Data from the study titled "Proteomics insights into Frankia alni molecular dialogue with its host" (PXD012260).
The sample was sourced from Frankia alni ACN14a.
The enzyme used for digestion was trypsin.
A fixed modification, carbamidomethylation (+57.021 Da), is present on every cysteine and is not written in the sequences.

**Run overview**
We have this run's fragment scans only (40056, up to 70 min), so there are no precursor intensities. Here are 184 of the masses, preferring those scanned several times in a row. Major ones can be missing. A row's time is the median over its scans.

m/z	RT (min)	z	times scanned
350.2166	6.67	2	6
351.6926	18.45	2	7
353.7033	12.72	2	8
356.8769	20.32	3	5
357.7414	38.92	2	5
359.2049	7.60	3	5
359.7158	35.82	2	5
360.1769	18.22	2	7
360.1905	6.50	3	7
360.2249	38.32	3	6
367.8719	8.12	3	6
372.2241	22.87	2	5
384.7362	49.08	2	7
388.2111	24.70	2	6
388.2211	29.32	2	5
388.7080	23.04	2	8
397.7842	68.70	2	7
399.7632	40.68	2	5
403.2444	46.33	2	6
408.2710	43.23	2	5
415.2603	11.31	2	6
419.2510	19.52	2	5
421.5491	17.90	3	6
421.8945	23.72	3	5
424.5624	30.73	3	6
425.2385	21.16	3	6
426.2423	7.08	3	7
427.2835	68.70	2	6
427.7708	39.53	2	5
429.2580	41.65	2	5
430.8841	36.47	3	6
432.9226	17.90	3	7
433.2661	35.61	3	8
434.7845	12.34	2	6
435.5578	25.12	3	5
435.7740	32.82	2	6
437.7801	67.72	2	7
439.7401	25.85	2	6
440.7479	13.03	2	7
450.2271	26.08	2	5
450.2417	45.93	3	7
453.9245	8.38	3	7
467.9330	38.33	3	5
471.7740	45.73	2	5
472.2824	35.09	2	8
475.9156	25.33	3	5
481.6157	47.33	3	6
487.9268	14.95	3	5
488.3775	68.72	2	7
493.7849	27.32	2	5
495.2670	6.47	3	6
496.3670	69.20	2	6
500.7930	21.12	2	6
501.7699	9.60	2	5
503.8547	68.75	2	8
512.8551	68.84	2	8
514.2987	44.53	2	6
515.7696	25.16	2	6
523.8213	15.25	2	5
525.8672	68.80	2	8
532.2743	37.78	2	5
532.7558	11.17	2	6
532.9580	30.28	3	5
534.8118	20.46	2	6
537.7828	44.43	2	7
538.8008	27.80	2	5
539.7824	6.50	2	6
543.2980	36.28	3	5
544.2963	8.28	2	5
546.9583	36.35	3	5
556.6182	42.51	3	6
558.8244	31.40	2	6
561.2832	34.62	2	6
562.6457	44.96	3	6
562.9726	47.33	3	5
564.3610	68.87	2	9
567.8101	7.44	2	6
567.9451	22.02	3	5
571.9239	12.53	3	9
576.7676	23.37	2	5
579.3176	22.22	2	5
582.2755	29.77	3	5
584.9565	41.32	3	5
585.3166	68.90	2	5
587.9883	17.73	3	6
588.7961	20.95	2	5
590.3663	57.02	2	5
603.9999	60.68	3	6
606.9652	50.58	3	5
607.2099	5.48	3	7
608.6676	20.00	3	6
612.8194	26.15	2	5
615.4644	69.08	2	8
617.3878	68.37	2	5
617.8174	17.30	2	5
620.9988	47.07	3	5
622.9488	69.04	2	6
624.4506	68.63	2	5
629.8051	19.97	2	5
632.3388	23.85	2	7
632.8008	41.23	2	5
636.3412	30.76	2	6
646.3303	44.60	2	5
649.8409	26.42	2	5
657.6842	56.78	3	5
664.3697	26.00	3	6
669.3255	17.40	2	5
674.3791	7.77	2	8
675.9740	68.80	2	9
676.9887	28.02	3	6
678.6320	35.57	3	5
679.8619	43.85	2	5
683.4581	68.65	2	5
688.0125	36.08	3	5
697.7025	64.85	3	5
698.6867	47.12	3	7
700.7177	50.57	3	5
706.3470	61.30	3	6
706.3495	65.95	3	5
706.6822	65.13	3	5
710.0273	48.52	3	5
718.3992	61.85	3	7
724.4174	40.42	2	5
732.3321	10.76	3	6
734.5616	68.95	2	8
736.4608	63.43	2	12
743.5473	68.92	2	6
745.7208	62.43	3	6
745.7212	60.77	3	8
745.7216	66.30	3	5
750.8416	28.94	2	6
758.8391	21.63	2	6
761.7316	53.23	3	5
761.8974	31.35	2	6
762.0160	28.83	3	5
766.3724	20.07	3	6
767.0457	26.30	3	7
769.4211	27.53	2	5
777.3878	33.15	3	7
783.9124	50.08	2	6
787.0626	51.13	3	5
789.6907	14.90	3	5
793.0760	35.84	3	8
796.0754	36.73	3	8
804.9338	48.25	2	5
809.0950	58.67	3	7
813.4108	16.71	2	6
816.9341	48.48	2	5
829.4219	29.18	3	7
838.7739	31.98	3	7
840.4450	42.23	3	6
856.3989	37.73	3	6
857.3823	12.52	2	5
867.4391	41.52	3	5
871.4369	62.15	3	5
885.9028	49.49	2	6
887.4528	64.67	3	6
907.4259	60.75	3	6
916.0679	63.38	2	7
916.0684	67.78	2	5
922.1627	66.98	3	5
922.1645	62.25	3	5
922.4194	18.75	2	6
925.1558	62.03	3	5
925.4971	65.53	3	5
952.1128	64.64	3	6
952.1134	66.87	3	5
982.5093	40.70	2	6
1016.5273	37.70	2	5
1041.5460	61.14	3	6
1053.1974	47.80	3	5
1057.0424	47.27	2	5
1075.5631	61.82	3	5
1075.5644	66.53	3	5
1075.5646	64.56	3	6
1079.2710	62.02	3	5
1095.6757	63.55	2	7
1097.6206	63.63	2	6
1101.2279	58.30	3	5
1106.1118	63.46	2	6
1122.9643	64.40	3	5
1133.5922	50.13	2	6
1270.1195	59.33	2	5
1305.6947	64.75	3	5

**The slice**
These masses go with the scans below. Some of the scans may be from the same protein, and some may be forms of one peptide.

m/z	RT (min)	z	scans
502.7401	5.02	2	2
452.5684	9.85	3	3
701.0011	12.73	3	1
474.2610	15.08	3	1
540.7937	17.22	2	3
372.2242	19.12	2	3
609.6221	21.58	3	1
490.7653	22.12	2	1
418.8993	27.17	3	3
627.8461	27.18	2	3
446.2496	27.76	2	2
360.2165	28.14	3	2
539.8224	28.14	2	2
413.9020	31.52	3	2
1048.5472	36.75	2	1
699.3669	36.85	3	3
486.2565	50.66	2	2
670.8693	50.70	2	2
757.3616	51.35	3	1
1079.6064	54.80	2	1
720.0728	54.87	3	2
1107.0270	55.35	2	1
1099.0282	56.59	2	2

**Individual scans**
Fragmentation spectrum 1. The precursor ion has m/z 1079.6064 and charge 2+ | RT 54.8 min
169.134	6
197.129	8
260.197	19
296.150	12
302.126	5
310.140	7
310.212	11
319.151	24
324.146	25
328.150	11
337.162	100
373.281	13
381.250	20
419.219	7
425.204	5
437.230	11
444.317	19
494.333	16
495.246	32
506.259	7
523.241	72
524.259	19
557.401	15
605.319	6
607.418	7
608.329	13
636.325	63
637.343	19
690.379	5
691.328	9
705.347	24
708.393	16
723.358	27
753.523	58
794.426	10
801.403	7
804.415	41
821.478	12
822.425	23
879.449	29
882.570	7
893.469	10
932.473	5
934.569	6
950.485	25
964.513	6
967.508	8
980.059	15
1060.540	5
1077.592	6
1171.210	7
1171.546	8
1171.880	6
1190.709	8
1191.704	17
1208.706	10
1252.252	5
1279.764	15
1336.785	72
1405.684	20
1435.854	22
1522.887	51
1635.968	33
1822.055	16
Ions assigned: 260.197 (y2 +LK), 373.281 (y3 +I), 444.317 (y4 +A), 557.401 (y5 +L), 753.523 (y7 +PV), 882.570 (y8 +E), 1279.764 (y12), 1336.785 (y13 +G), 1435.854 (y14 +V), 1522.887 (y15 +S), 1635.968 (y16 +L), 1822.055 (y17 +W), 980.059 (y18++ +H), 337.162 (b3 +AQH), 523.241 (b4 +W), 636.325 (b5 +L), 723.358 (b6 +S), 822.425 (b7 +V), 879.449 (b8 +G), 950.485 (b9 +A), 1405.684 (b13), 801.403 (b15++ +PV), 893.469 (b17++ +LA), 1190.709 (y11-H2O), 1191.704 (y11-NH3), 319.151 (b3-H2O), 705.347 (b6-H2O), 804.415 (b7-H2O), 932.473 (b9-H2O), 1060.540 (b10-H2O), 495.246 (a4), 608.329 (a5), 794.426 (a7), 169.134 (int. PV-CO), 197.129 (int. PV), 296.150 (int. HW-CO), 310.140 (int. PTE-H2O), 310.212 (int. PVL), 324.146 (int. HW), 328.150 (int. PTE), 381.250 (int. PVLA), 425.204 (int. PTEP), 437.230 (int. HWL), 494.333 (int. PVLAI), 524.259 (int. HWLS), 607.418 (int. PVLAIL)
Top hit: AQHWLSVGAQPTEPVLAILK [0.99]

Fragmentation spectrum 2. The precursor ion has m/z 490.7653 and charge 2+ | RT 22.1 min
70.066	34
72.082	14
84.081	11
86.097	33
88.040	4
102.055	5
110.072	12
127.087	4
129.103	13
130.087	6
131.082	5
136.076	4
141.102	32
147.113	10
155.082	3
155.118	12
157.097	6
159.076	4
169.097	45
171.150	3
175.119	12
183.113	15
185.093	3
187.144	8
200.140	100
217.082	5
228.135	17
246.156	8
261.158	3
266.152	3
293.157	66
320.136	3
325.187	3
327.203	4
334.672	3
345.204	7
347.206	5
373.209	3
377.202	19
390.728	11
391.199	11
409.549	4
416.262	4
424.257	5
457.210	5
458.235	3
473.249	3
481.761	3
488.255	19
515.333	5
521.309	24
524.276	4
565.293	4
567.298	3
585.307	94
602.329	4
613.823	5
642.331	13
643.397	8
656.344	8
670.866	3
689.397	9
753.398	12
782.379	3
Ions assigned: 147.113 (y1 +K), 391.199 (y3 +PM(+15.99)), 488.255 (y4 +P), 585.307 (y5 +P), 293.157 (y5++), 656.344 (y6 +A), 753.398 (y7 +P), 377.202 (y7++), 228.135 (b2 +NL), 325.187 (b3 +P), 129.103 (y1-H2O), 130.087 (y1-NH3), 327.203 (y3-CH4SO), 424.257 (y4-CH4SO), 521.309 (y5-CH4SO), 261.158 (y5-CH4SO++), 689.397 (y7-CH4SO), 345.204 (y7-CH4SO++), 200.140 (a2), 481.761 (parent-H2O++), 141.102 (int. PA-CO), 169.097 (int. PA), 266.152 (int. PAP), 70.066 (P immonium), 84.081 (K-NH3 immonium), 86.097 (L/I immonium)
Top hit: NLPAPPPM(+15.99)K [0.99]

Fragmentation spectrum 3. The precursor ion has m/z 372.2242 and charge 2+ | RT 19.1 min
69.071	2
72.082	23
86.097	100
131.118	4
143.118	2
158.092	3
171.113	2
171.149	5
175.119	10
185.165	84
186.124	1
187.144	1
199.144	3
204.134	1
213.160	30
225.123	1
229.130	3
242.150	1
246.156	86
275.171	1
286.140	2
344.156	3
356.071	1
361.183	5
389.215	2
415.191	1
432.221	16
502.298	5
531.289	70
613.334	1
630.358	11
Ions assigned: 175.119 (y1 +R), 246.156 (y2 +A), 361.183 (y3 +D), 432.221 (y4 +A), 531.289 (y5 +V), 630.358 (y6 +V), 213.160 (b2 +IV), 158.092 (y1-NH3), 229.130 (y2-NH3), 344.156 (y3-NH3), 415.191 (y4-NH3), 613.334 (y6-NH3), 185.165 (a2), 143.118 (int. VA-CO), 171.113 (int. VA), 171.149 (int. VV-CO), 199.144 (int. VV), 286.140 (int. VAD), 72.082 (V immonium), 86.097 (L/I immonium)
Top hit: IVVADAR [0.99]

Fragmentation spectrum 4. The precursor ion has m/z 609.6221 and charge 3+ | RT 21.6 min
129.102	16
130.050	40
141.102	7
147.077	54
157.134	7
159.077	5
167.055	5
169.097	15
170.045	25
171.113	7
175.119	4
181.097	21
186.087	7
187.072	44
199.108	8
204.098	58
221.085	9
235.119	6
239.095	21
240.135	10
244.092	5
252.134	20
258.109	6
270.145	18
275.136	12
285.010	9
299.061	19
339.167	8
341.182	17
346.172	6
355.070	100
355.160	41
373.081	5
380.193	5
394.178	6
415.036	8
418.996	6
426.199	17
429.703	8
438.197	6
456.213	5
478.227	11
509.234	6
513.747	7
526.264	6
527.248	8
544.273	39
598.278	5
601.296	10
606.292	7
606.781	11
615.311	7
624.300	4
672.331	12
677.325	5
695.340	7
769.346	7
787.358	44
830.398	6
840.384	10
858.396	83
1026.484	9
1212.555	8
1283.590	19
Ions assigned: 147.077 (y1 +Q), 204.098 (y2 +G), 275.136 (y3 +A), 346.172 (y4 +A), 615.311 (y7 +APT), 544.273 (b6), 601.296 (b7 +G), 672.331 (b8 +A), 787.358 (b9 +D), 394.178 (b9++), 858.396 (b10 +A), 429.703 (b10++), 478.227 (b11++ +P), 1026.484 (b12 +A), 513.747 (b12++), 1212.555 (b14 +AD), 606.781 (b14++), 1283.590 (b15 +A), 130.050 (y1-NH3), 186.087 (y2-H2O), 187.072 (y2-NH3), 258.109 (y3-NH3), 598.278 (y7-NH3), 341.182 (b4-NH3), 526.264 (b6-H2O), 527.248 (b6-NH3), 769.346 (b9-H2O), 840.384 (b10-H2O), 830.398 (a10), 141.102 (int. AP-CO), 159.077 (int. AS), 169.097 (int. AP), 171.113 (int. PT-CO), 181.097 (int. PT-H2O), 199.108 (int. PT), 240.135 (int. APA), 244.092 (int. ADG), 252.134 (int. APT-H2O), 270.145 (int. APT), 355.160 (int. ADAP), 426.199 (int. PAADA)
Top hit: KAASADGADAPAADAPTAAGQ [0.99]

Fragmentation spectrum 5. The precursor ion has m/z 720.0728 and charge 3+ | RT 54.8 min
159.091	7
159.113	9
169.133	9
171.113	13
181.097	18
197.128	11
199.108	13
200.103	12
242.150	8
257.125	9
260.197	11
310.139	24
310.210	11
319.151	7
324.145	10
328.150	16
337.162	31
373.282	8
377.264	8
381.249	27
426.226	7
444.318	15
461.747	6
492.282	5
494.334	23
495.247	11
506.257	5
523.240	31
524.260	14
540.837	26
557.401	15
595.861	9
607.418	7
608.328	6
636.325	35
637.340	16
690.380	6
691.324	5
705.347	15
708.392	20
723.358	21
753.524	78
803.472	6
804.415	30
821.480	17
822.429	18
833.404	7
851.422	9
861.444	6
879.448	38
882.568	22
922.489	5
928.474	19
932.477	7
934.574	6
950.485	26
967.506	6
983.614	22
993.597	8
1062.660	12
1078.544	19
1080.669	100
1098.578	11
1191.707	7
Same neutral mass as scan 1, at another charge and at about the same time. The peaks in common include scan 1's b8, b9, y2, y3, y4, y5, y7 and y8.
Ions assigned: 260.197 (y2 +LK), 373.282 (y3 +I), 444.318 (y4 +A), 557.401 (y5 +L), 753.524 (y7 +PV), 377.264 (y7++), 882.568 (y8 +E), 983.614 (y9 +T), 1080.669 (y10 +P), 540.837 (y10++), 200.103 (b2 +AQ), 337.162 (b3 +H), 523.240 (b4 +W), 636.325 (b5 +L), 723.358 (b6 +S), 822.429 (b7 +V), 879.448 (b8 +G), 950.485 (b9 +A), 1078.544 (b10 +Q), 1062.660 (y10-H2O), 1191.707 (y11-NH3), 595.861 (y11-H2O++), 319.151 (b3-H2O), 705.347 (b6-H2O), 804.415 (b7-H2O), 861.444 (b8-H2O), 932.477 (b9-H2O), 495.247 (a4), 608.328 (a5), 922.489 (a9), 169.133 (int. PV-CO), 171.113 (int. PT-CO), 181.097 (int. PT-H2O), 197.128 (int. PV), 199.108 (int. PT), 257.125 (int. GAQ), 310.139 (int. PTE-H2O), 310.210 (int. PVL), 324.145 (int. HW), 328.150 (int. PTE), 381.249 (int. PVLA), 494.334 (int. PVLAI), 524.260 (int. HWLS), 607.418 (int. PVLAIL), 159.091 (W immonium)
Top hit: AQHWLSVGAQPTEPVLAILK [0.99]

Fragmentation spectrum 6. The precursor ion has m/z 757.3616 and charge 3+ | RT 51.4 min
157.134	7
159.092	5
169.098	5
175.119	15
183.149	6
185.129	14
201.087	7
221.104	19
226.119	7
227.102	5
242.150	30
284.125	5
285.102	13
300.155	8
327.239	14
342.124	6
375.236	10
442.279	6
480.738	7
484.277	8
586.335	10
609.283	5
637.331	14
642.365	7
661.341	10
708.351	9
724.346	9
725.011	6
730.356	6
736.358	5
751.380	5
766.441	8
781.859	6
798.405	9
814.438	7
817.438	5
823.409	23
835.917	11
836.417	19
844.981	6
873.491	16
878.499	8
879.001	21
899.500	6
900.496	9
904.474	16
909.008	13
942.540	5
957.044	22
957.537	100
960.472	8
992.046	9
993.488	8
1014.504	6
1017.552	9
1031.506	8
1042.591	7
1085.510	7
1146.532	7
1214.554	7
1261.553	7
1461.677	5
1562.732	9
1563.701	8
Ions assigned: 175.119 (y1 +R), 375.236 (y3 +VT), 637.331 (y5 +FD), 823.409 (y6 +W), 960.472 (y7 +H), 480.738 (y7++), 1031.506 (y8 +A), 1146.532 (y9 +D), 1261.553 (y10 +D), 1461.677 (y12 +SL), 1562.732 (y13 +T), 781.859 (y13++), 993.488 (y18++), 285.102 (b2 +M(+15.99)H), 342.124 (b3 +G), 609.283 (b6 +GPI), 708.351 (b7 +V), 221.104 (b2-CH4SO), 159.092 (W immonium)
Top hit: M(+15.99)HGGPIVTSLDDAHWFDVTR [0.99]

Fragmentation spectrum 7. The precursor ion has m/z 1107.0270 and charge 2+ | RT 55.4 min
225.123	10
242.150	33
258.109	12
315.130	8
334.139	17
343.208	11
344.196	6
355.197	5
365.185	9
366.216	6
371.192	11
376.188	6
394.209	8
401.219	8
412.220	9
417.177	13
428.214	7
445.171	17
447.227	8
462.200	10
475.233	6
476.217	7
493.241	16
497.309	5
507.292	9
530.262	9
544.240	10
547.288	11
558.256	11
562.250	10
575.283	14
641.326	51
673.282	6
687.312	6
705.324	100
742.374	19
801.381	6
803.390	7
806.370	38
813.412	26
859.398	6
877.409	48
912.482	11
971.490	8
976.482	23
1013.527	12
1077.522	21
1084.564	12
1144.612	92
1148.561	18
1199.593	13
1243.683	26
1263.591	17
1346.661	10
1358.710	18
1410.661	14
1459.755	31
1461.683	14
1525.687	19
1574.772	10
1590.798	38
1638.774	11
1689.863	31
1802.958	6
Ions assigned: 365.185 (y3 +M(+15.99)AK), 493.241 (y4 +Q), 705.324 (y6 +PD), 806.370 (y7 +T), 877.409 (y8 +A), 976.482 (y9 +V), 1077.522 (y10 +T), 1148.561 (y11 +A), 1263.591 (y12 +D), 1410.661 (y13 +F), 1525.687 (y14 +D), 1638.774 (y15 +L), 242.150 (b2 +IQ), 371.192 (b3 +E), 428.214 (b4 +G), 575.283 (b5 +F), 803.390 (b7 +LD), 475.233 (y4-H2O), 476.217 (y4-NH3), 641.326 (y6-CH4SO), 687.312 (y6-H2O), 742.374 (y7-CH4SO), 813.412 (y8-CH4SO), 859.398 (y8-H2O), 912.482 (y9-CH4SO), 1013.527 (y10-CH4SO), 530.262 (y10-H2O++), 1084.564 (y11-CH4SO), 1199.593 (y12-CH4SO), 1346.661 (y13-CH4SO), 1461.683 (y14-CH4SO), 1574.772 (y15-CH4SO), 225.123 (b2-NH3), 558.256 (b5-NH3), 547.288 (a5), 258.109 (int. QE), 315.130 (int. QEG), 334.139 (int. EGF), 376.188 (int. FLD), 447.227 (int. EGFL), 462.200 (int. QEGF)
Top hit: IQEGFLDFDATVATPDQM(+15.99)AK [0.99]
Likely also present: IGPGSIVMTDVPAGSTVFAAPAR (2+), giving 343.208 (y3), 412.220 (b5), 971.490 (b10), 1144.612 (y12), 1243.683 (y13), 1358.710 (y14), 1459.755 (y15), 1590.798 (y16), 1689.863 (y17), 1802.958 (y18)

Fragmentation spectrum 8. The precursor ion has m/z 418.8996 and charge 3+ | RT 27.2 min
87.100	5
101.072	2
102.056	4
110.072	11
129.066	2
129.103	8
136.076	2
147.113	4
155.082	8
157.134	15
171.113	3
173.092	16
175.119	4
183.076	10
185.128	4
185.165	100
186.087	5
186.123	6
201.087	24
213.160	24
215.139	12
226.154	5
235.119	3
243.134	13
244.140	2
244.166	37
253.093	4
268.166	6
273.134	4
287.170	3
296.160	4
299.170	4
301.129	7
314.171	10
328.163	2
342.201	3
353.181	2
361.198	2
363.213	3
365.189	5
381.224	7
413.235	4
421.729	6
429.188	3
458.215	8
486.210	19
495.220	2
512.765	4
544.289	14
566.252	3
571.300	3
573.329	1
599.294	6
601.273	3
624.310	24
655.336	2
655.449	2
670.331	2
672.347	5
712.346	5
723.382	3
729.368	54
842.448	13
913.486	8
Ions assigned: 147.113 (y1 +K), 244.166 (y2 +P), 381.224 (y3 +H), 544.289 (y4 +Y), 672.347 (y5 +Q), 729.368 (y6 +G), 365.189 (y6++), 842.448 (y7 +I), 421.729 (y7++), 913.486 (y8 +A), 213.160 (b2 +VI), 342.201 (b3 +E), 413.235 (b4 +A), 129.103 (y1-H2O), 226.154 (y2-H2O), 363.213 (y3-H2O), 328.163 (y5-NH3++), 712.346 (y6-NH3), 512.765 (y9-H2O++), 185.165 (a2), 157.134 (int. AI-CO), 171.113 (int. IG), 173.092 (int. EA-CO), 183.076 (int. EA-H2O), 185.128 (int. AI), 186.087 (int. GQ), 201.087 (int. EA), 215.139 (int. IE-CO), 235.119 (int. HP), 243.134 (int. IE), 273.134 (int. YH-CO), 296.160 (int. IEA-H2O), 299.170 (int. IGQ), 301.129 (int. YH), 314.171 (int. IEA), 429.188 (int. QYH), 486.210 (int. GQYH), 101.072 (Q immonium), 102.056 (E immonium), 110.072 (H immonium), 136.076 (Y immonium)
Top hit: VIEAIGQYHPK [0.99]

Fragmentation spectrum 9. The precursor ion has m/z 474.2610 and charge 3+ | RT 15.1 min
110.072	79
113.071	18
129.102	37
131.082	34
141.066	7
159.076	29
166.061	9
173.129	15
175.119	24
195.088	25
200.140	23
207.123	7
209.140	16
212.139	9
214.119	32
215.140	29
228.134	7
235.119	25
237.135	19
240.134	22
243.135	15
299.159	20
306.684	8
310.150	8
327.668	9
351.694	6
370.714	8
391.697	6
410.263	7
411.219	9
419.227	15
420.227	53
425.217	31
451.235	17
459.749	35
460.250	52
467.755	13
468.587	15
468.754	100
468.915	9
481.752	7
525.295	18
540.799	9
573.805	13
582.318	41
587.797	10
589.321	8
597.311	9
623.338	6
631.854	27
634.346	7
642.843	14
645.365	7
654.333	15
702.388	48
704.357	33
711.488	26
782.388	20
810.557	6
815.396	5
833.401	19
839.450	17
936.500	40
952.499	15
Ions assigned: 175.119 (y1 +R), 645.365 (y6), 702.388 (y7 +G), 351.694 (y7++), 839.450 (y8 +H), 420.227 (y8++), 936.500 (y9 +P), 468.754 (y9++), 525.295 (y10++ +L), 631.854 (y12++ +VN), 159.076 (b2 +GT), 582.318 (b6), 411.219 (y8-H2O++), 459.749 (y9-H2O++), 573.805 (y11-NH3++), 623.338 (y12-NH3++), 141.066 (b2-H2O), 240.134 (b3-H2O), 131.082 (a2), 468.587 (parent-NH3+++), 195.088 (int. HG), 200.140 (int. NL-CO), 207.123 (int. PH-CO), 214.119 (int. VN), 228.134 (int. NL), 235.119 (int. PH), 110.072 (H immonium)
Top hit: GTVNLPHGTGKSPR [0.99]

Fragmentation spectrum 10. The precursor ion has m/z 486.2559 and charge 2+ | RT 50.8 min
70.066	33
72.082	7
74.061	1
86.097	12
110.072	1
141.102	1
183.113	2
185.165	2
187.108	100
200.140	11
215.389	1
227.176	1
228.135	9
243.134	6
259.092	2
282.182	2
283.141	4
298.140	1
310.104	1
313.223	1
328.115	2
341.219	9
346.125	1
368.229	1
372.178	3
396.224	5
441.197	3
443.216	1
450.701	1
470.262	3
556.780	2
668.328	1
Ions assigned: 187.108 (y2 +PA), 228.135 (b2 +NL), 341.219 (b3 +L), 470.262 (b4 +E), 668.328 (b6-H2O), 200.140 (a2), 313.223 (a3), 227.176 (int. LL), 243.134 (int. LE), 259.092 (int. EE), 328.115 (int. EES-H2O), 346.125 (int. EES), 372.178 (int. LEE), 70.066 (P immonium), 72.082 (V immonium), 86.097 (L/I immonium)
Top hit: NLLEESVPA [0.99]

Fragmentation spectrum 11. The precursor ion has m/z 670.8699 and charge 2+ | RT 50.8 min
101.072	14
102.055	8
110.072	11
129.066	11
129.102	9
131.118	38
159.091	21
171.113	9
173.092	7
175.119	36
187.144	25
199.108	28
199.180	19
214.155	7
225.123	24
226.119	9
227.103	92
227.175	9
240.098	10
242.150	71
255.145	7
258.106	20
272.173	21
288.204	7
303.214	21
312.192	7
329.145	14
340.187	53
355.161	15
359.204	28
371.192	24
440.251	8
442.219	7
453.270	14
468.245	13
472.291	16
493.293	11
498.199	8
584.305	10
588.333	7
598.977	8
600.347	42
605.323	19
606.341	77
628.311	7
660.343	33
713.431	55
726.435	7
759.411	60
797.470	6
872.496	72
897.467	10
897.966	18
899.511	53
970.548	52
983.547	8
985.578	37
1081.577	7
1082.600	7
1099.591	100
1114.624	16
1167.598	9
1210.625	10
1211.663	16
Ions assigned: 175.119 (y1 +R), 272.173 (y2 +P), 359.204 (y3 +S), 472.291 (y4 +L), 600.347 (y5 +Q), 713.431 (y6 +I), 899.511 (y7 +W), 970.548 (y8 +A), 1099.591 (y9 +E), 242.150 (b2 +IQ), 371.192 (b3 +E), 628.311 (b5 +AW), 255.145 (y2-NH3), 1081.577 (y9-H2O), 1210.625 (y10-NH3), 605.323 (y10-H2O++), 225.123 (b2-NH3), 214.155 (a2), 329.145 (int. QEA), 101.072 (Q immonium), 102.055 (E immonium), 159.091 (W immonium)
Top hit: IQEAWIQLSPR [0.99]

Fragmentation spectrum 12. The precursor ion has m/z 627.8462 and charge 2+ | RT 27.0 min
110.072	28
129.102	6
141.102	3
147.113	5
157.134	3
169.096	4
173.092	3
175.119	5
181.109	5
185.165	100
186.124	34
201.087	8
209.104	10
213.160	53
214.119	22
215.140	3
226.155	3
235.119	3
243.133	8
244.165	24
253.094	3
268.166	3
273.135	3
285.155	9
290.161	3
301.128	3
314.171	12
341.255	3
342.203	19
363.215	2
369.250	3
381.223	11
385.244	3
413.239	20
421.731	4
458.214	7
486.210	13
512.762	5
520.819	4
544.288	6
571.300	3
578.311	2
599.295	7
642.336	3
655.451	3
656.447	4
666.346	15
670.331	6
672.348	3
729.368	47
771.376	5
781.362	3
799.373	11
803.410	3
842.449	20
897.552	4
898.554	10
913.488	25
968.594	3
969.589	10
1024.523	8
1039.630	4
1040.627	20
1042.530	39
Same neutral mass as scan 8, at another charge and at about the same time. The peaks in common include that scan's y2, y3, y4, y5, y6, y7, y7++ and y8.
Ions assigned: 147.113 (y1 +K), 244.165 (y2 +P), 381.223 (y3 +H), 544.288 (y4 +Y), 672.348 (y5 +Q), 729.368 (y6 +G), 842.449 (y7 +I), 421.731 (y7++), 913.488 (y8 +A), 1042.530 (y9 +E), 578.311 (y10++ +I), 213.160 (b2 +VI), 342.203 (b3 +E), 413.239 (b4 +A), 129.102 (y1-H2O), 226.155 (y2-H2O), 363.215 (y3-H2O), 1024.523 (y9-H2O), 512.762 (y9-H2O++), 185.165 (a2), 385.244 (a4), 173.092 (int. EA-CO), 201.087 (int. EA), 215.140 (int. IE-CO), 235.119 (int. HP), 243.133 (int. IE), 273.135 (int. YH-CO), 301.128 (int. YH), 314.171 (int. IEA), 486.210 (int. GQYH), 110.072 (H immonium)
Top hit: VIEAIGQYHPK [0.99]

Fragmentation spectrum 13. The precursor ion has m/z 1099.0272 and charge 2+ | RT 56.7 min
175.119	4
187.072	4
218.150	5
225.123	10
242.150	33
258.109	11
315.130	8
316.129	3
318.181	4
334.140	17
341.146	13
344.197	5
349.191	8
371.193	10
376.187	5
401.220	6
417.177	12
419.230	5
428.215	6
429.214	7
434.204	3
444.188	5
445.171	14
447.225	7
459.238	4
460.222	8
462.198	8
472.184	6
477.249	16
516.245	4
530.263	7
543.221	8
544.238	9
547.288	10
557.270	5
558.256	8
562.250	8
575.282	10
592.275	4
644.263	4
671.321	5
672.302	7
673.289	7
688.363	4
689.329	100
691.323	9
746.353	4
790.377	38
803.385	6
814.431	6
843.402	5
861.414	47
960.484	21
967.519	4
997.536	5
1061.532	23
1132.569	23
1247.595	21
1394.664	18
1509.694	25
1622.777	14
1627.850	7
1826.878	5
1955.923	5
Relative to scan 7, this peptide measures about 16.00 Da lighter. The peaks in common include that scan's b2, b3, b4 and b5. Shifted by that mass: scan 7's y3 to 349.191, y4 to 477.249, y6 to 689.329, y7 to 790.377, y8 to 861.414.
Ions assigned: 218.150 (y2 +AK), 349.191 (y3 +M), 477.249 (y4 +Q), 592.275 (y5 +D), 689.329 (y6 +P), 790.377 (y7 +T), 861.414 (y8 +A), 960.484 (y9 +V), 1061.532 (y10 +T), 1132.569 (y11 +A), 1247.595 (y12 +D), 1394.664 (y13 +F), 1509.694 (y14 +D), 1622.777 (y15 +L), 1826.878 (y17 +GF), 1955.923 (y18 +E), 242.150 (b2 +IQ), 371.193 (b3 +E), 428.215 (b4 +G), 575.282 (b5 +F), 688.363 (b6 +L), 459.238 (y4-H2O), 460.222 (y4-NH3), 671.321 (y6-H2O), 672.302 (y6-NH3), 843.402 (y8-H2O), 225.123 (b2-NH3), 557.270 (b5-H2O), 558.256 (b5-NH3), 547.288 (a5), 187.072 (int. EG), 258.109 (int. QE), 315.130 (int. QEG), 316.129 (int. EGF-H2O), 318.181 (int. GFL), 334.140 (int. EGF), 341.146 (int. PDQ), 376.187 (int. FLD), 447.225 (int. EGFL), 462.198 (int. QEGF), 472.184 (int. PDQM), 543.221 (int. PDQMA)
Top hit: IQEGFLDFDATVATPDQMAK [0.99]

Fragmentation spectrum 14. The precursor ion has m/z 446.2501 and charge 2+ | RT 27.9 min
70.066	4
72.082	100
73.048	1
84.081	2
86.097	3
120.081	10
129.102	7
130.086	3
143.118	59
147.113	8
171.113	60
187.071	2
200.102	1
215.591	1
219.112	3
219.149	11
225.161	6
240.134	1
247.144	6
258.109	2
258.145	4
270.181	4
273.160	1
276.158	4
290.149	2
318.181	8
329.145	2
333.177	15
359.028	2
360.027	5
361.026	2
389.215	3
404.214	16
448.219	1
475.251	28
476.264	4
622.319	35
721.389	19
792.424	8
Ions assigned: 147.113 (y1 +K), 276.158 (y2 +E), 333.177 (y3 +G), 404.214 (y4 +A), 475.251 (y5 +A), 622.319 (y6 +F), 721.389 (y7 +V), 792.424 (y8 +A), 171.113 (b2 +VA), 270.181 (b3 +V), 129.102 (y1-H2O), 130.086 (y1-NH3), 258.145 (y2-H2O), 143.118 (a2), 187.071 (int. GE), 200.102 (int. AAG), 219.112 (int. FA), 219.149 (int. VF-CO), 247.144 (int. VF), 258.109 (int. AGE), 290.149 (int. FAA), 318.181 (int. AVF), 329.145 (int. AAGE), 389.215 (int. AVFA), 72.082 (V immonium), 84.081 (K-NH3 immonium), 120.081 (F immonium)
Top hit: VAVFAAGEK [0.99]

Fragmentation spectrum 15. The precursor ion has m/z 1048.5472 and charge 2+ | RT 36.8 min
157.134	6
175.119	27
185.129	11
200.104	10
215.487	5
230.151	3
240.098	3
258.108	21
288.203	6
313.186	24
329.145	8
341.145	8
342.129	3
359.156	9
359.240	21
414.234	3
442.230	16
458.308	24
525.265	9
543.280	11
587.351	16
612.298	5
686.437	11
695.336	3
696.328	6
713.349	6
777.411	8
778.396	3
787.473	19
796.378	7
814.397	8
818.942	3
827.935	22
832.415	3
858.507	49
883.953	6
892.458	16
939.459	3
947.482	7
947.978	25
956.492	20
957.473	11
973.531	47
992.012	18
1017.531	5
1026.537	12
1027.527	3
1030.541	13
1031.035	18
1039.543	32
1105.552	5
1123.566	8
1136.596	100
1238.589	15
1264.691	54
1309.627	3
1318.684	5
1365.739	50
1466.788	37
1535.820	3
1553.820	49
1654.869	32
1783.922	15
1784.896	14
Ions assigned: 175.119 (y1 +R), 288.203 (y2 +I), 359.240 (y3 +A), 458.308 (y4 +V), 587.351 (y5 +E), 787.473 (y7 +TV), 858.507 (y8 +A), 973.531 (y9 +D), 1136.596 (y10 +Y), 1264.691 (y11 +K), 1365.739 (y12 +T), 1466.788 (y13 +T), 1553.820 (y14 +S), 777.411 (y14++), 1654.869 (y15 +T), 827.935 (y15++), 1783.922 (y16 +E), 892.458 (y16++), 956.492 (y17++ +Q), 992.012 (y18++ +A), 185.129 (b2 +LA), 313.186 (b3 +Q), 442.230 (b4 +E), 543.280 (b5 +T), 1123.566 (b10), 1238.589 (b11 +D), 1309.627 (b12 +A), 1535.820 (y14-H2O), 883.953 (y16-NH3++), 947.482 (y17-H2O++), 947.978 (y17-NH3++), 525.265 (b5-H2O), 612.298 (b6-H2O), 713.349 (b7-H2O), 814.397 (b8-H2O), 1105.552 (b10-H2O), 157.134 (a2), 414.234 (a4), 1039.543 (parent-H2O++), 200.104 (int. AQ), 230.151 (int. TK), 240.098 (int. QE-H2O), 258.108 (int. QE), 329.145 (int. AQE), 341.145 (int. QET-H2O), 359.156 (int. QET)
Top hit: LAQETSTTKYDATVEVAIR [0.99]

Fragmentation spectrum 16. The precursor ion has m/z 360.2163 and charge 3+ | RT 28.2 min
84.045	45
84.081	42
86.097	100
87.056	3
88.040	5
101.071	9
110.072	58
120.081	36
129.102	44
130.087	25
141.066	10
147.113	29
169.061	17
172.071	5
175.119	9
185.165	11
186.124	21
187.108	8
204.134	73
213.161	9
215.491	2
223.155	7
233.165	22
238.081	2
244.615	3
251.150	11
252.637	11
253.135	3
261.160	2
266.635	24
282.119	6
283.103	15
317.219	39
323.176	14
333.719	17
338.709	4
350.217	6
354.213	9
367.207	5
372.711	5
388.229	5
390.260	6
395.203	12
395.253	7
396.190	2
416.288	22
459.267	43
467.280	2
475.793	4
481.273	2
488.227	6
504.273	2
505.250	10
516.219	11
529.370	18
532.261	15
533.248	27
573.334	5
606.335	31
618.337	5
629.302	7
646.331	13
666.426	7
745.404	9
Ions assigned: 147.113 (y1 +K), 204.134 (y2 +G), 317.219 (y3 +I), 416.288 (y4 +V), 529.370 (y5 +I), 666.426 (y6 +H), 333.719 (y6++), 390.260 (y7++ +L), 475.793 (y9++ +GN), 129.102 (y1-H2O), 130.087 (y1-NH3), 186.124 (y2-H2O), 187.108 (y2-NH3), 467.280 (y9-NH3++), 169.061 (b2-NH3), 282.119 (b3-H2O), 283.103 (b3-NH3), 395.203 (b4-H2O), 396.190 (b4-NH3), 532.261 (b5-H2O), 533.248 (b5-NH3), 266.635 (b5-H2O++), 646.331 (b6-NH3), 323.176 (b6-H2O++), 745.404 (b7-NH3), 372.711 (b7-H2O++), 101.071 (a1), 354.213 (parent-H2O+++), 172.071 (int. GN), 185.165 (int. IV-CO), 213.161 (int. IV), 223.155 (int. LH-CO), 251.150 (int. LH), 350.217 (int. HIV), 84.045 (Q-NH3 immonium), 84.081 (K-NH3 immonium), 86.097 (L/I immonium), 87.056 (N immonium), 110.072 (H immonium)
Top hit: QGNLHIVIGK [0.99]

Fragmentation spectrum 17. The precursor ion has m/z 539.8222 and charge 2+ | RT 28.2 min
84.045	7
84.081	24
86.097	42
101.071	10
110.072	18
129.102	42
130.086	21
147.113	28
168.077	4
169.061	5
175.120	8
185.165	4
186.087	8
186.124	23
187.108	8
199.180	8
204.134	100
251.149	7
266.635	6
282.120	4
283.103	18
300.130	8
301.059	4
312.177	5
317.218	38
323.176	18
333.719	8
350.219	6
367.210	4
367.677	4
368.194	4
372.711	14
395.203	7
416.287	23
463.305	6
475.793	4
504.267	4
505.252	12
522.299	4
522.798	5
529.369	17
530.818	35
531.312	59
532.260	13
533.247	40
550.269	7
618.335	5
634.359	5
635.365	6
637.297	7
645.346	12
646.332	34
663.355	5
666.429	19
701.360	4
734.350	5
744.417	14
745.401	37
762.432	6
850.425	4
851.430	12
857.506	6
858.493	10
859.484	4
The same neutral mass as scan 16, in a different charge state and at about the same time. The peaks in common include scan 16's y1, y2, y3, y4, y5, y6, y6++ and y9++.
Ions assigned: 147.113 (y1 +K), 204.134 (y2 +G), 317.218 (y3 +I), 416.287 (y4 +V), 529.369 (y5 +I), 666.429 (y6 +H), 333.719 (y6++), 475.793 (y9++ +GNL), 186.087 (b2 +QG), 300.130 (b3 +N), 550.269 (b5 +LH), 663.355 (b6 +I), 762.432 (b7 +V), 129.102 (y1-H2O), 130.086 (y1-NH3), 186.124 (y2-H2O), 187.108 (y2-NH3), 168.077 (b2-H2O), 169.061 (b2-NH3), 282.120 (b3-H2O), 283.103 (b3-NH3), 395.203 (b4-H2O), 532.260 (b5-H2O), 533.247 (b5-NH3), 266.635 (b5-H2O++), 645.346 (b6-H2O), 646.332 (b6-NH3), 323.176 (b6-H2O++), 744.417 (b7-H2O), 745.401 (b7-NH3), 372.711 (b7-H2O++), 857.506 (b8-H2O), 101.071 (a1), 635.365 (a6), 530.818 (parent-H2O++), 531.312 (parent-NH3++), 251.149 (int. LH), 350.219 (int. HIV), 463.305 (int. LHIV), 84.045 (Q-NH3 immonium), 84.081 (K-NH3 immonium), 86.097 (L/I immonium), 110.072 (H immonium)
Top hit: QGNLHIVIGK [0.99]

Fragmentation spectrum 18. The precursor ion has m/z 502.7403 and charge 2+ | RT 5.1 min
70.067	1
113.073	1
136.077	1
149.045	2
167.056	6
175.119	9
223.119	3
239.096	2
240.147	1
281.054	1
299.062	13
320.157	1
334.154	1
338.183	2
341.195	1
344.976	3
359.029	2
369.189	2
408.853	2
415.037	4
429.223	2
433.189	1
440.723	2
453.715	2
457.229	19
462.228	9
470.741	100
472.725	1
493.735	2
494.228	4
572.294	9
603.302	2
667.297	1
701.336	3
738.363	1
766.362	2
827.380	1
Ions assigned: 175.119 (y1 +R), 338.183 (y2 +Y), 572.294 (y4 +PH), 701.336 (y5 +E), 429.223 (y6++ +R), 433.189 (b3 +M(+15.99)RE), 667.297 (b5 +PH), 334.154 (b5++), 457.229 (y3-H2O), 240.147 (b2-CH4SO), 369.189 (b3-CH4SO), 603.302 (b5-CH4SO), 766.362 (b6-CH4SO), 470.741 (parent-CH4SO++), 493.735 (parent-H2O++), 494.228 (parent-NH3++), 70.067 (P immonium), 136.077 (Y immonium)
Top hit: M(+15.99)REPHYR [0.99]

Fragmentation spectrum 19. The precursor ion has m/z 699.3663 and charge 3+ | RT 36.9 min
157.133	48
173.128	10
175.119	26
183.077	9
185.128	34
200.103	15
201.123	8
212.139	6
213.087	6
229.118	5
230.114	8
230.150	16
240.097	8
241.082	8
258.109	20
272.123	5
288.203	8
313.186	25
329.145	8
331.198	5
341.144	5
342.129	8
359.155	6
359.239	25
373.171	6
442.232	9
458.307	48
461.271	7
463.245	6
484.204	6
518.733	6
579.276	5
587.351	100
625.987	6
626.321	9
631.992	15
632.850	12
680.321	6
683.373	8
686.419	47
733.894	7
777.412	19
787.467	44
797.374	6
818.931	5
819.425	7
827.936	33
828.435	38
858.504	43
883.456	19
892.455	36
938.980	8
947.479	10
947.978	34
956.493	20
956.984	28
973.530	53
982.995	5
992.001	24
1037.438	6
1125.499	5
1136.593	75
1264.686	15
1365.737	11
Same neutral mass as scan 15, at another charge and at about the same time. Recurring here: that scan's y10, y11, y12, y14++, y15++, y16++, y17++ and y18++.
Ions assigned: 175.119 (y1 +R), 288.203 (y2 +I), 359.239 (y3 +A), 458.307 (y4 +V), 587.351 (y5 +E), 686.419 (y6 +V), 787.467 (y7 +T), 858.504 (y8 +A), 973.530 (y9 +D), 1136.593 (y10 +Y), 1264.686 (y11 +K), 632.850 (y11++), 1365.737 (y12 +T), 683.373 (y12++), 733.894 (y13++ +T), 777.412 (y14++ +S), 827.936 (y15++ +T), 892.455 (y16++ +E), 956.493 (y17++ +Q), 992.001 (y18++ +A), 185.128 (b2 +LA), 313.186 (b3 +Q), 442.232 (b4 +E), 818.931 (y15-H2O++), 819.425 (y15-NH3++), 883.456 (y16-H2O++), 947.479 (y17-H2O++), 947.978 (y17-NH3++), 982.995 (y18-H2O++), 157.133 (a2), 173.128 (int. TV-CO), 200.103 (int. AQ), 201.123 (int. TV), 212.139 (int. TK-H2O), 229.118 (int. VE), 230.114 (int. QE-CO), 230.150 (int. TK), 240.097 (int. QE-H2O), 258.109 (int. QE), 329.145 (int. AQE), 331.198 (int. TTK), 341.144 (int. QET-H2O), 359.155 (int. QET), 828.435 (y15++ isotope)
Top hit: LAQETSTTKYDATVEVAIR [0.99]

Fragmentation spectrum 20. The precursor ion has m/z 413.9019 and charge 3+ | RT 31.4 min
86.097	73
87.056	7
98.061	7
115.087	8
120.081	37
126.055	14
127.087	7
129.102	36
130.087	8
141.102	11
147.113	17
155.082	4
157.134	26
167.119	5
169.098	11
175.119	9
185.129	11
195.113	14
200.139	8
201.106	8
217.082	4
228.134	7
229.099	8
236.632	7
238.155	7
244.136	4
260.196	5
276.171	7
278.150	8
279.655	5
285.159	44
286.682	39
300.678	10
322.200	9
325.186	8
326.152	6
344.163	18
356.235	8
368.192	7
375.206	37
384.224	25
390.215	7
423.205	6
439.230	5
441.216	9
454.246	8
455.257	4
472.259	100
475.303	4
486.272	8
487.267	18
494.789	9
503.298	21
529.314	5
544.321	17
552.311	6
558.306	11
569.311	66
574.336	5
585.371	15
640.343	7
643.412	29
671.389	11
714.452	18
Ions assigned: 147.113 (y1 +K), 278.150 (y2 +M), 375.206 (y3 +P), 472.259 (y4 +P), 236.632 (y4++), 569.311 (y5 +P), 285.159 (y5++), 640.343 (y6 +A), 276.171 (b2 +FK), 390.215 (b3 +N), 503.298 (b4 +L), 300.678 (b5++ +P), 671.389 (b6 +A), 129.102 (y1-H2O), 130.087 (y1-NH3), 454.246 (y4-H2O), 486.272 (b4-NH3), 475.303 (a4), 141.102 (int. PA-CO), 167.119 (int. PP-CO), 169.098 (int. PA), 195.113 (int. PP), 200.139 (int. NL-CO), 201.106 (int. PM-CO), 228.134 (int. NL), 229.099 (int. PM), 325.186 (int. NLP), 326.152 (int. PPM), 423.205 (int. PPPM), 86.097 (L/I immonium), 87.056 (N immonium), 120.081 (F immonium)
Top hit: FKNLPAPPPMK [0.99]

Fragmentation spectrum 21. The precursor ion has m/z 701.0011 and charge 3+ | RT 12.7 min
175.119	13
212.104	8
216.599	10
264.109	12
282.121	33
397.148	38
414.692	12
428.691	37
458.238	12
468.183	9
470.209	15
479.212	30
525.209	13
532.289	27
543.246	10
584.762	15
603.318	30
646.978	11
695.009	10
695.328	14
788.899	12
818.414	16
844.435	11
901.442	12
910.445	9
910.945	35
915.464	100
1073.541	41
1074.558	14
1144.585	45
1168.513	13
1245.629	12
Ions assigned: 175.119 (y1 +R), 532.289 (y6), 603.318 (y7 +A), 818.414 (y9 +NT), 915.464 (y10 +P), 458.238 (y10++), 1073.541 (y12 +GT), 1144.585 (y13 +A), 1245.629 (y14 +T), 788.899 (y17++ +PPH), 910.445 (y20++ +DAG), 282.121 (b3 +SGH), 397.148 (b4 +D), 468.183 (b5 +A), 525.209 (b6 +G), 428.691 (b9++ +PPH), 479.212 (b10++ +T), 543.246 (b12++ +AG), 901.442 (y20-H2O++), 264.109 (b3-H2O), 470.209 (b10-H2O++), 1168.513 (b13-H2O), 584.762 (b13-H2O++), 695.009 (parent-H2O+++), 695.328 (parent-NH3+++), 212.104 (int. PN)
Top hit: SGHDAGPPHTAGTPNTAGTAGAR [0.99]

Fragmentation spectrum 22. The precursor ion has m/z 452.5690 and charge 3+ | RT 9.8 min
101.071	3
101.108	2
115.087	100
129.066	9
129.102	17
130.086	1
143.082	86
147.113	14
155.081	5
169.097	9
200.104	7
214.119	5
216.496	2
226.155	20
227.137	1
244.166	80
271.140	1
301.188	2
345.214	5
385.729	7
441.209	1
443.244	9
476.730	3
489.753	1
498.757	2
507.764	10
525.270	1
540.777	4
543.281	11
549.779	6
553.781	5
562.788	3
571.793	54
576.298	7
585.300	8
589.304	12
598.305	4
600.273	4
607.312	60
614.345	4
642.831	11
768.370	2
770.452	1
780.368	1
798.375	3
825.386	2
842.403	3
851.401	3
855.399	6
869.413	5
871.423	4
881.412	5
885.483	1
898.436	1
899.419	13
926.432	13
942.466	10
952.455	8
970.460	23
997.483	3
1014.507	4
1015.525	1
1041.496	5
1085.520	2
Ions assigned: 147.113 (y1 +K), 244.166 (y2 +P), 345.214 (y3 +T), 614.345 (y6 +PAT), 770.452 (y7 +R), 385.729 (y7++), 885.483 (y8 +D), 443.244 (y8++), 507.764 (y9++ +E), 543.281 (y10++ +A), 571.793 (y11++ +G), 607.312 (y12++ +A), 642.831 (y13++ +A), 143.082 (b2 +AA), 214.119 (b3 +A), 271.140 (b4 +G), 129.102 (y1-H2O), 130.086 (y1-NH3), 226.155 (y2-H2O), 227.137 (y2-NH3), 498.757 (y9-H2O++), 562.788 (y11-H2O++), 598.305 (y12-H2O++), 115.087 (a2), 101.071 (int. AG-CO), 129.066 (int. AG), 169.097 (int. PA), 200.104 (int. AAG), 101.108 (K immonium)
Top hit: AAAGAEDRPATTPK [0.99]

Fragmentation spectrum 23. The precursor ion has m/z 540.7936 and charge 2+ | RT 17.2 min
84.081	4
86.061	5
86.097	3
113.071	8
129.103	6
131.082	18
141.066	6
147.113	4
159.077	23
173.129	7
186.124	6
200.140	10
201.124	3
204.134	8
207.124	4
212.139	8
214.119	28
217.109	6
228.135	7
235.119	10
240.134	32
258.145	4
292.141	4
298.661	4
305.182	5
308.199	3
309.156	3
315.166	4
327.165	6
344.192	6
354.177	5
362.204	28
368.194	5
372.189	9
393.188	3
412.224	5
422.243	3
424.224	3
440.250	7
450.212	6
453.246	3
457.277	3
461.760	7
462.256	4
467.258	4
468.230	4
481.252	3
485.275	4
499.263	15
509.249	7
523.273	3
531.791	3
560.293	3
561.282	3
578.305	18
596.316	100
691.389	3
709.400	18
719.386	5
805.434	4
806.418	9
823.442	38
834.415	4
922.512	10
Against scan 9, this peptide measures about 340.19 Da lighter. The peaks in common include that scan's b2. Shifted by that mass, divided by the ion's charge: scan 9's y6 to 305.182 (y3 here), y7 to 362.204 (y4 here), y8 to 499.263 (y5 here), y9 to 596.316 (y6 here), y9++ to 298.661 (y6++ here).
Ions assigned: 147.113 (y1 +K), 204.134 (y2 +G), 305.182 (y3 +T), 362.204 (y4 +G), 499.263 (y5 +H), 596.316 (y6 +P), 298.661 (y6++), 709.400 (y7 +L), 823.442 (y8 +N), 412.224 (y8++), 922.512 (y9 +V), 461.760 (y9++), 159.077 (b2 +GT), 258.145 (b3 +V), 372.189 (b4 +N), 485.275 (b5 +L), 719.386 (b7 +PH), 129.103 (y1-H2O), 186.124 (y2-H2O), 344.192 (y4-H2O), 481.252 (y5-H2O), 578.305 (y6-H2O), 691.389 (y7-H2O), 805.434 (y8-H2O), 806.418 (y8-NH3), 453.246 (y9-NH3++), 141.066 (b2-H2O), 240.134 (b3-H2O), 354.177 (b4-H2O), 467.258 (b5-H2O), 131.082 (a2), 457.277 (a5), 531.791 (parent-H2O++), 173.129 (int. TV-CO), 200.140 (int. NL-CO), 201.124 (int. TV), 207.124 (int. PH-CO), 214.119 (int. VN), 228.135 (int. NL), 235.119 (int. PH), 292.141 (int. PHG), 315.166 (int. TVN), 393.188 (int. PHGT), 450.212 (int. PHGTG), 84.081 (K-NH3 immonium), 86.097 (L/I immonium)
Top hit: GTVNLPHGTGK [0.99]

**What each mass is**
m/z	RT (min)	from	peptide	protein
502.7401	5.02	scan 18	M(+15.99)REPHYR	rpsP
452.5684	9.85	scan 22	AAAGAEDRPATTPK	rpsP
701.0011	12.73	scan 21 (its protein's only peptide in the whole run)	SGHDAGPPHTAGTPNTAGTAGAR	WD-40 repeat protein (Q0RJE7) (rests on one peptide)
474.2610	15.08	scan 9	GTVNLPHGTGKSPR	rplA
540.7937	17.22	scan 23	GTVNLPHGTGK	rplA
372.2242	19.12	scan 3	IVVADAR	rpsP
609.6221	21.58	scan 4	KAASADGADAPAADAPTAAGQ	rpsP
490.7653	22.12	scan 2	NLPAPPPM(+15.99)K	rpsP
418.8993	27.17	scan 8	VIEAIGQYHPK	rpsP
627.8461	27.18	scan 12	VIEAIGQYHPK	rpsP
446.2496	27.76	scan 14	VAVFAAGEK	rplA
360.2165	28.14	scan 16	QGNLHIVIGK	rplA
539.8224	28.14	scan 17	QGNLHIVIGK	rplA
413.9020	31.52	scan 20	FKNLPAPPPMK	rpsP
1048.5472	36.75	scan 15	LAQETSTTKYDATVEVAIR	rplA
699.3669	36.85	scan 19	LAQETSTTKYDATVEVAIR	rplA
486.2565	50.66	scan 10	NLLEESVPA	rplA
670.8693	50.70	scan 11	IQEAWIQLSPR	ChrR-like cupin domain-containing protein (Q0RKD5)
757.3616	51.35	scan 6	M(+15.99)HGGPIVTSLDDAHWFDVTR	ChrR-like cupin domain-containing protein (Q0RKD5)
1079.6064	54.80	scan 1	AQHWLSVGAQPTEPVLAILK	rpsP
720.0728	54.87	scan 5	AQHWLSVGAQPTEPVLAILK	rpsP
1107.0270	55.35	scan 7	IQEGFLDFDATVATPDQM(+15.99)AK	rplA
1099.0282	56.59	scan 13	IQEGFLDFDATVATPDQMAK	rplA

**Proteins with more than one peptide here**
- Scans 1, 2, 3, 4, 5, 8, 12, 18, 20 and 22: 8 peptides of Small ribosomal subunit protein bS16 (rpsP, Q0RDP2). These scans cover residues 13-26, 33-43, 56-75, 83-93, 111-124 and 128-148 of its 148 residues.
- Scans 6 and 11: 2 peptides of ChrR-like cupin domain-containing protein (FRAAL3379, Q0RKD5). These scans cover residues 1-20 and 31-41 of its 155 residues.
- Scans 7, 9, 10, 13, 14, 15, 16, 17, 19 and 23: 7 peptides of Large ribosomal subunit protein uL1 (rplA, Q0RRT5). These scans cover residues 28-46, 60-82, 103-122, 167-176 and 230-238 of its 238 residues.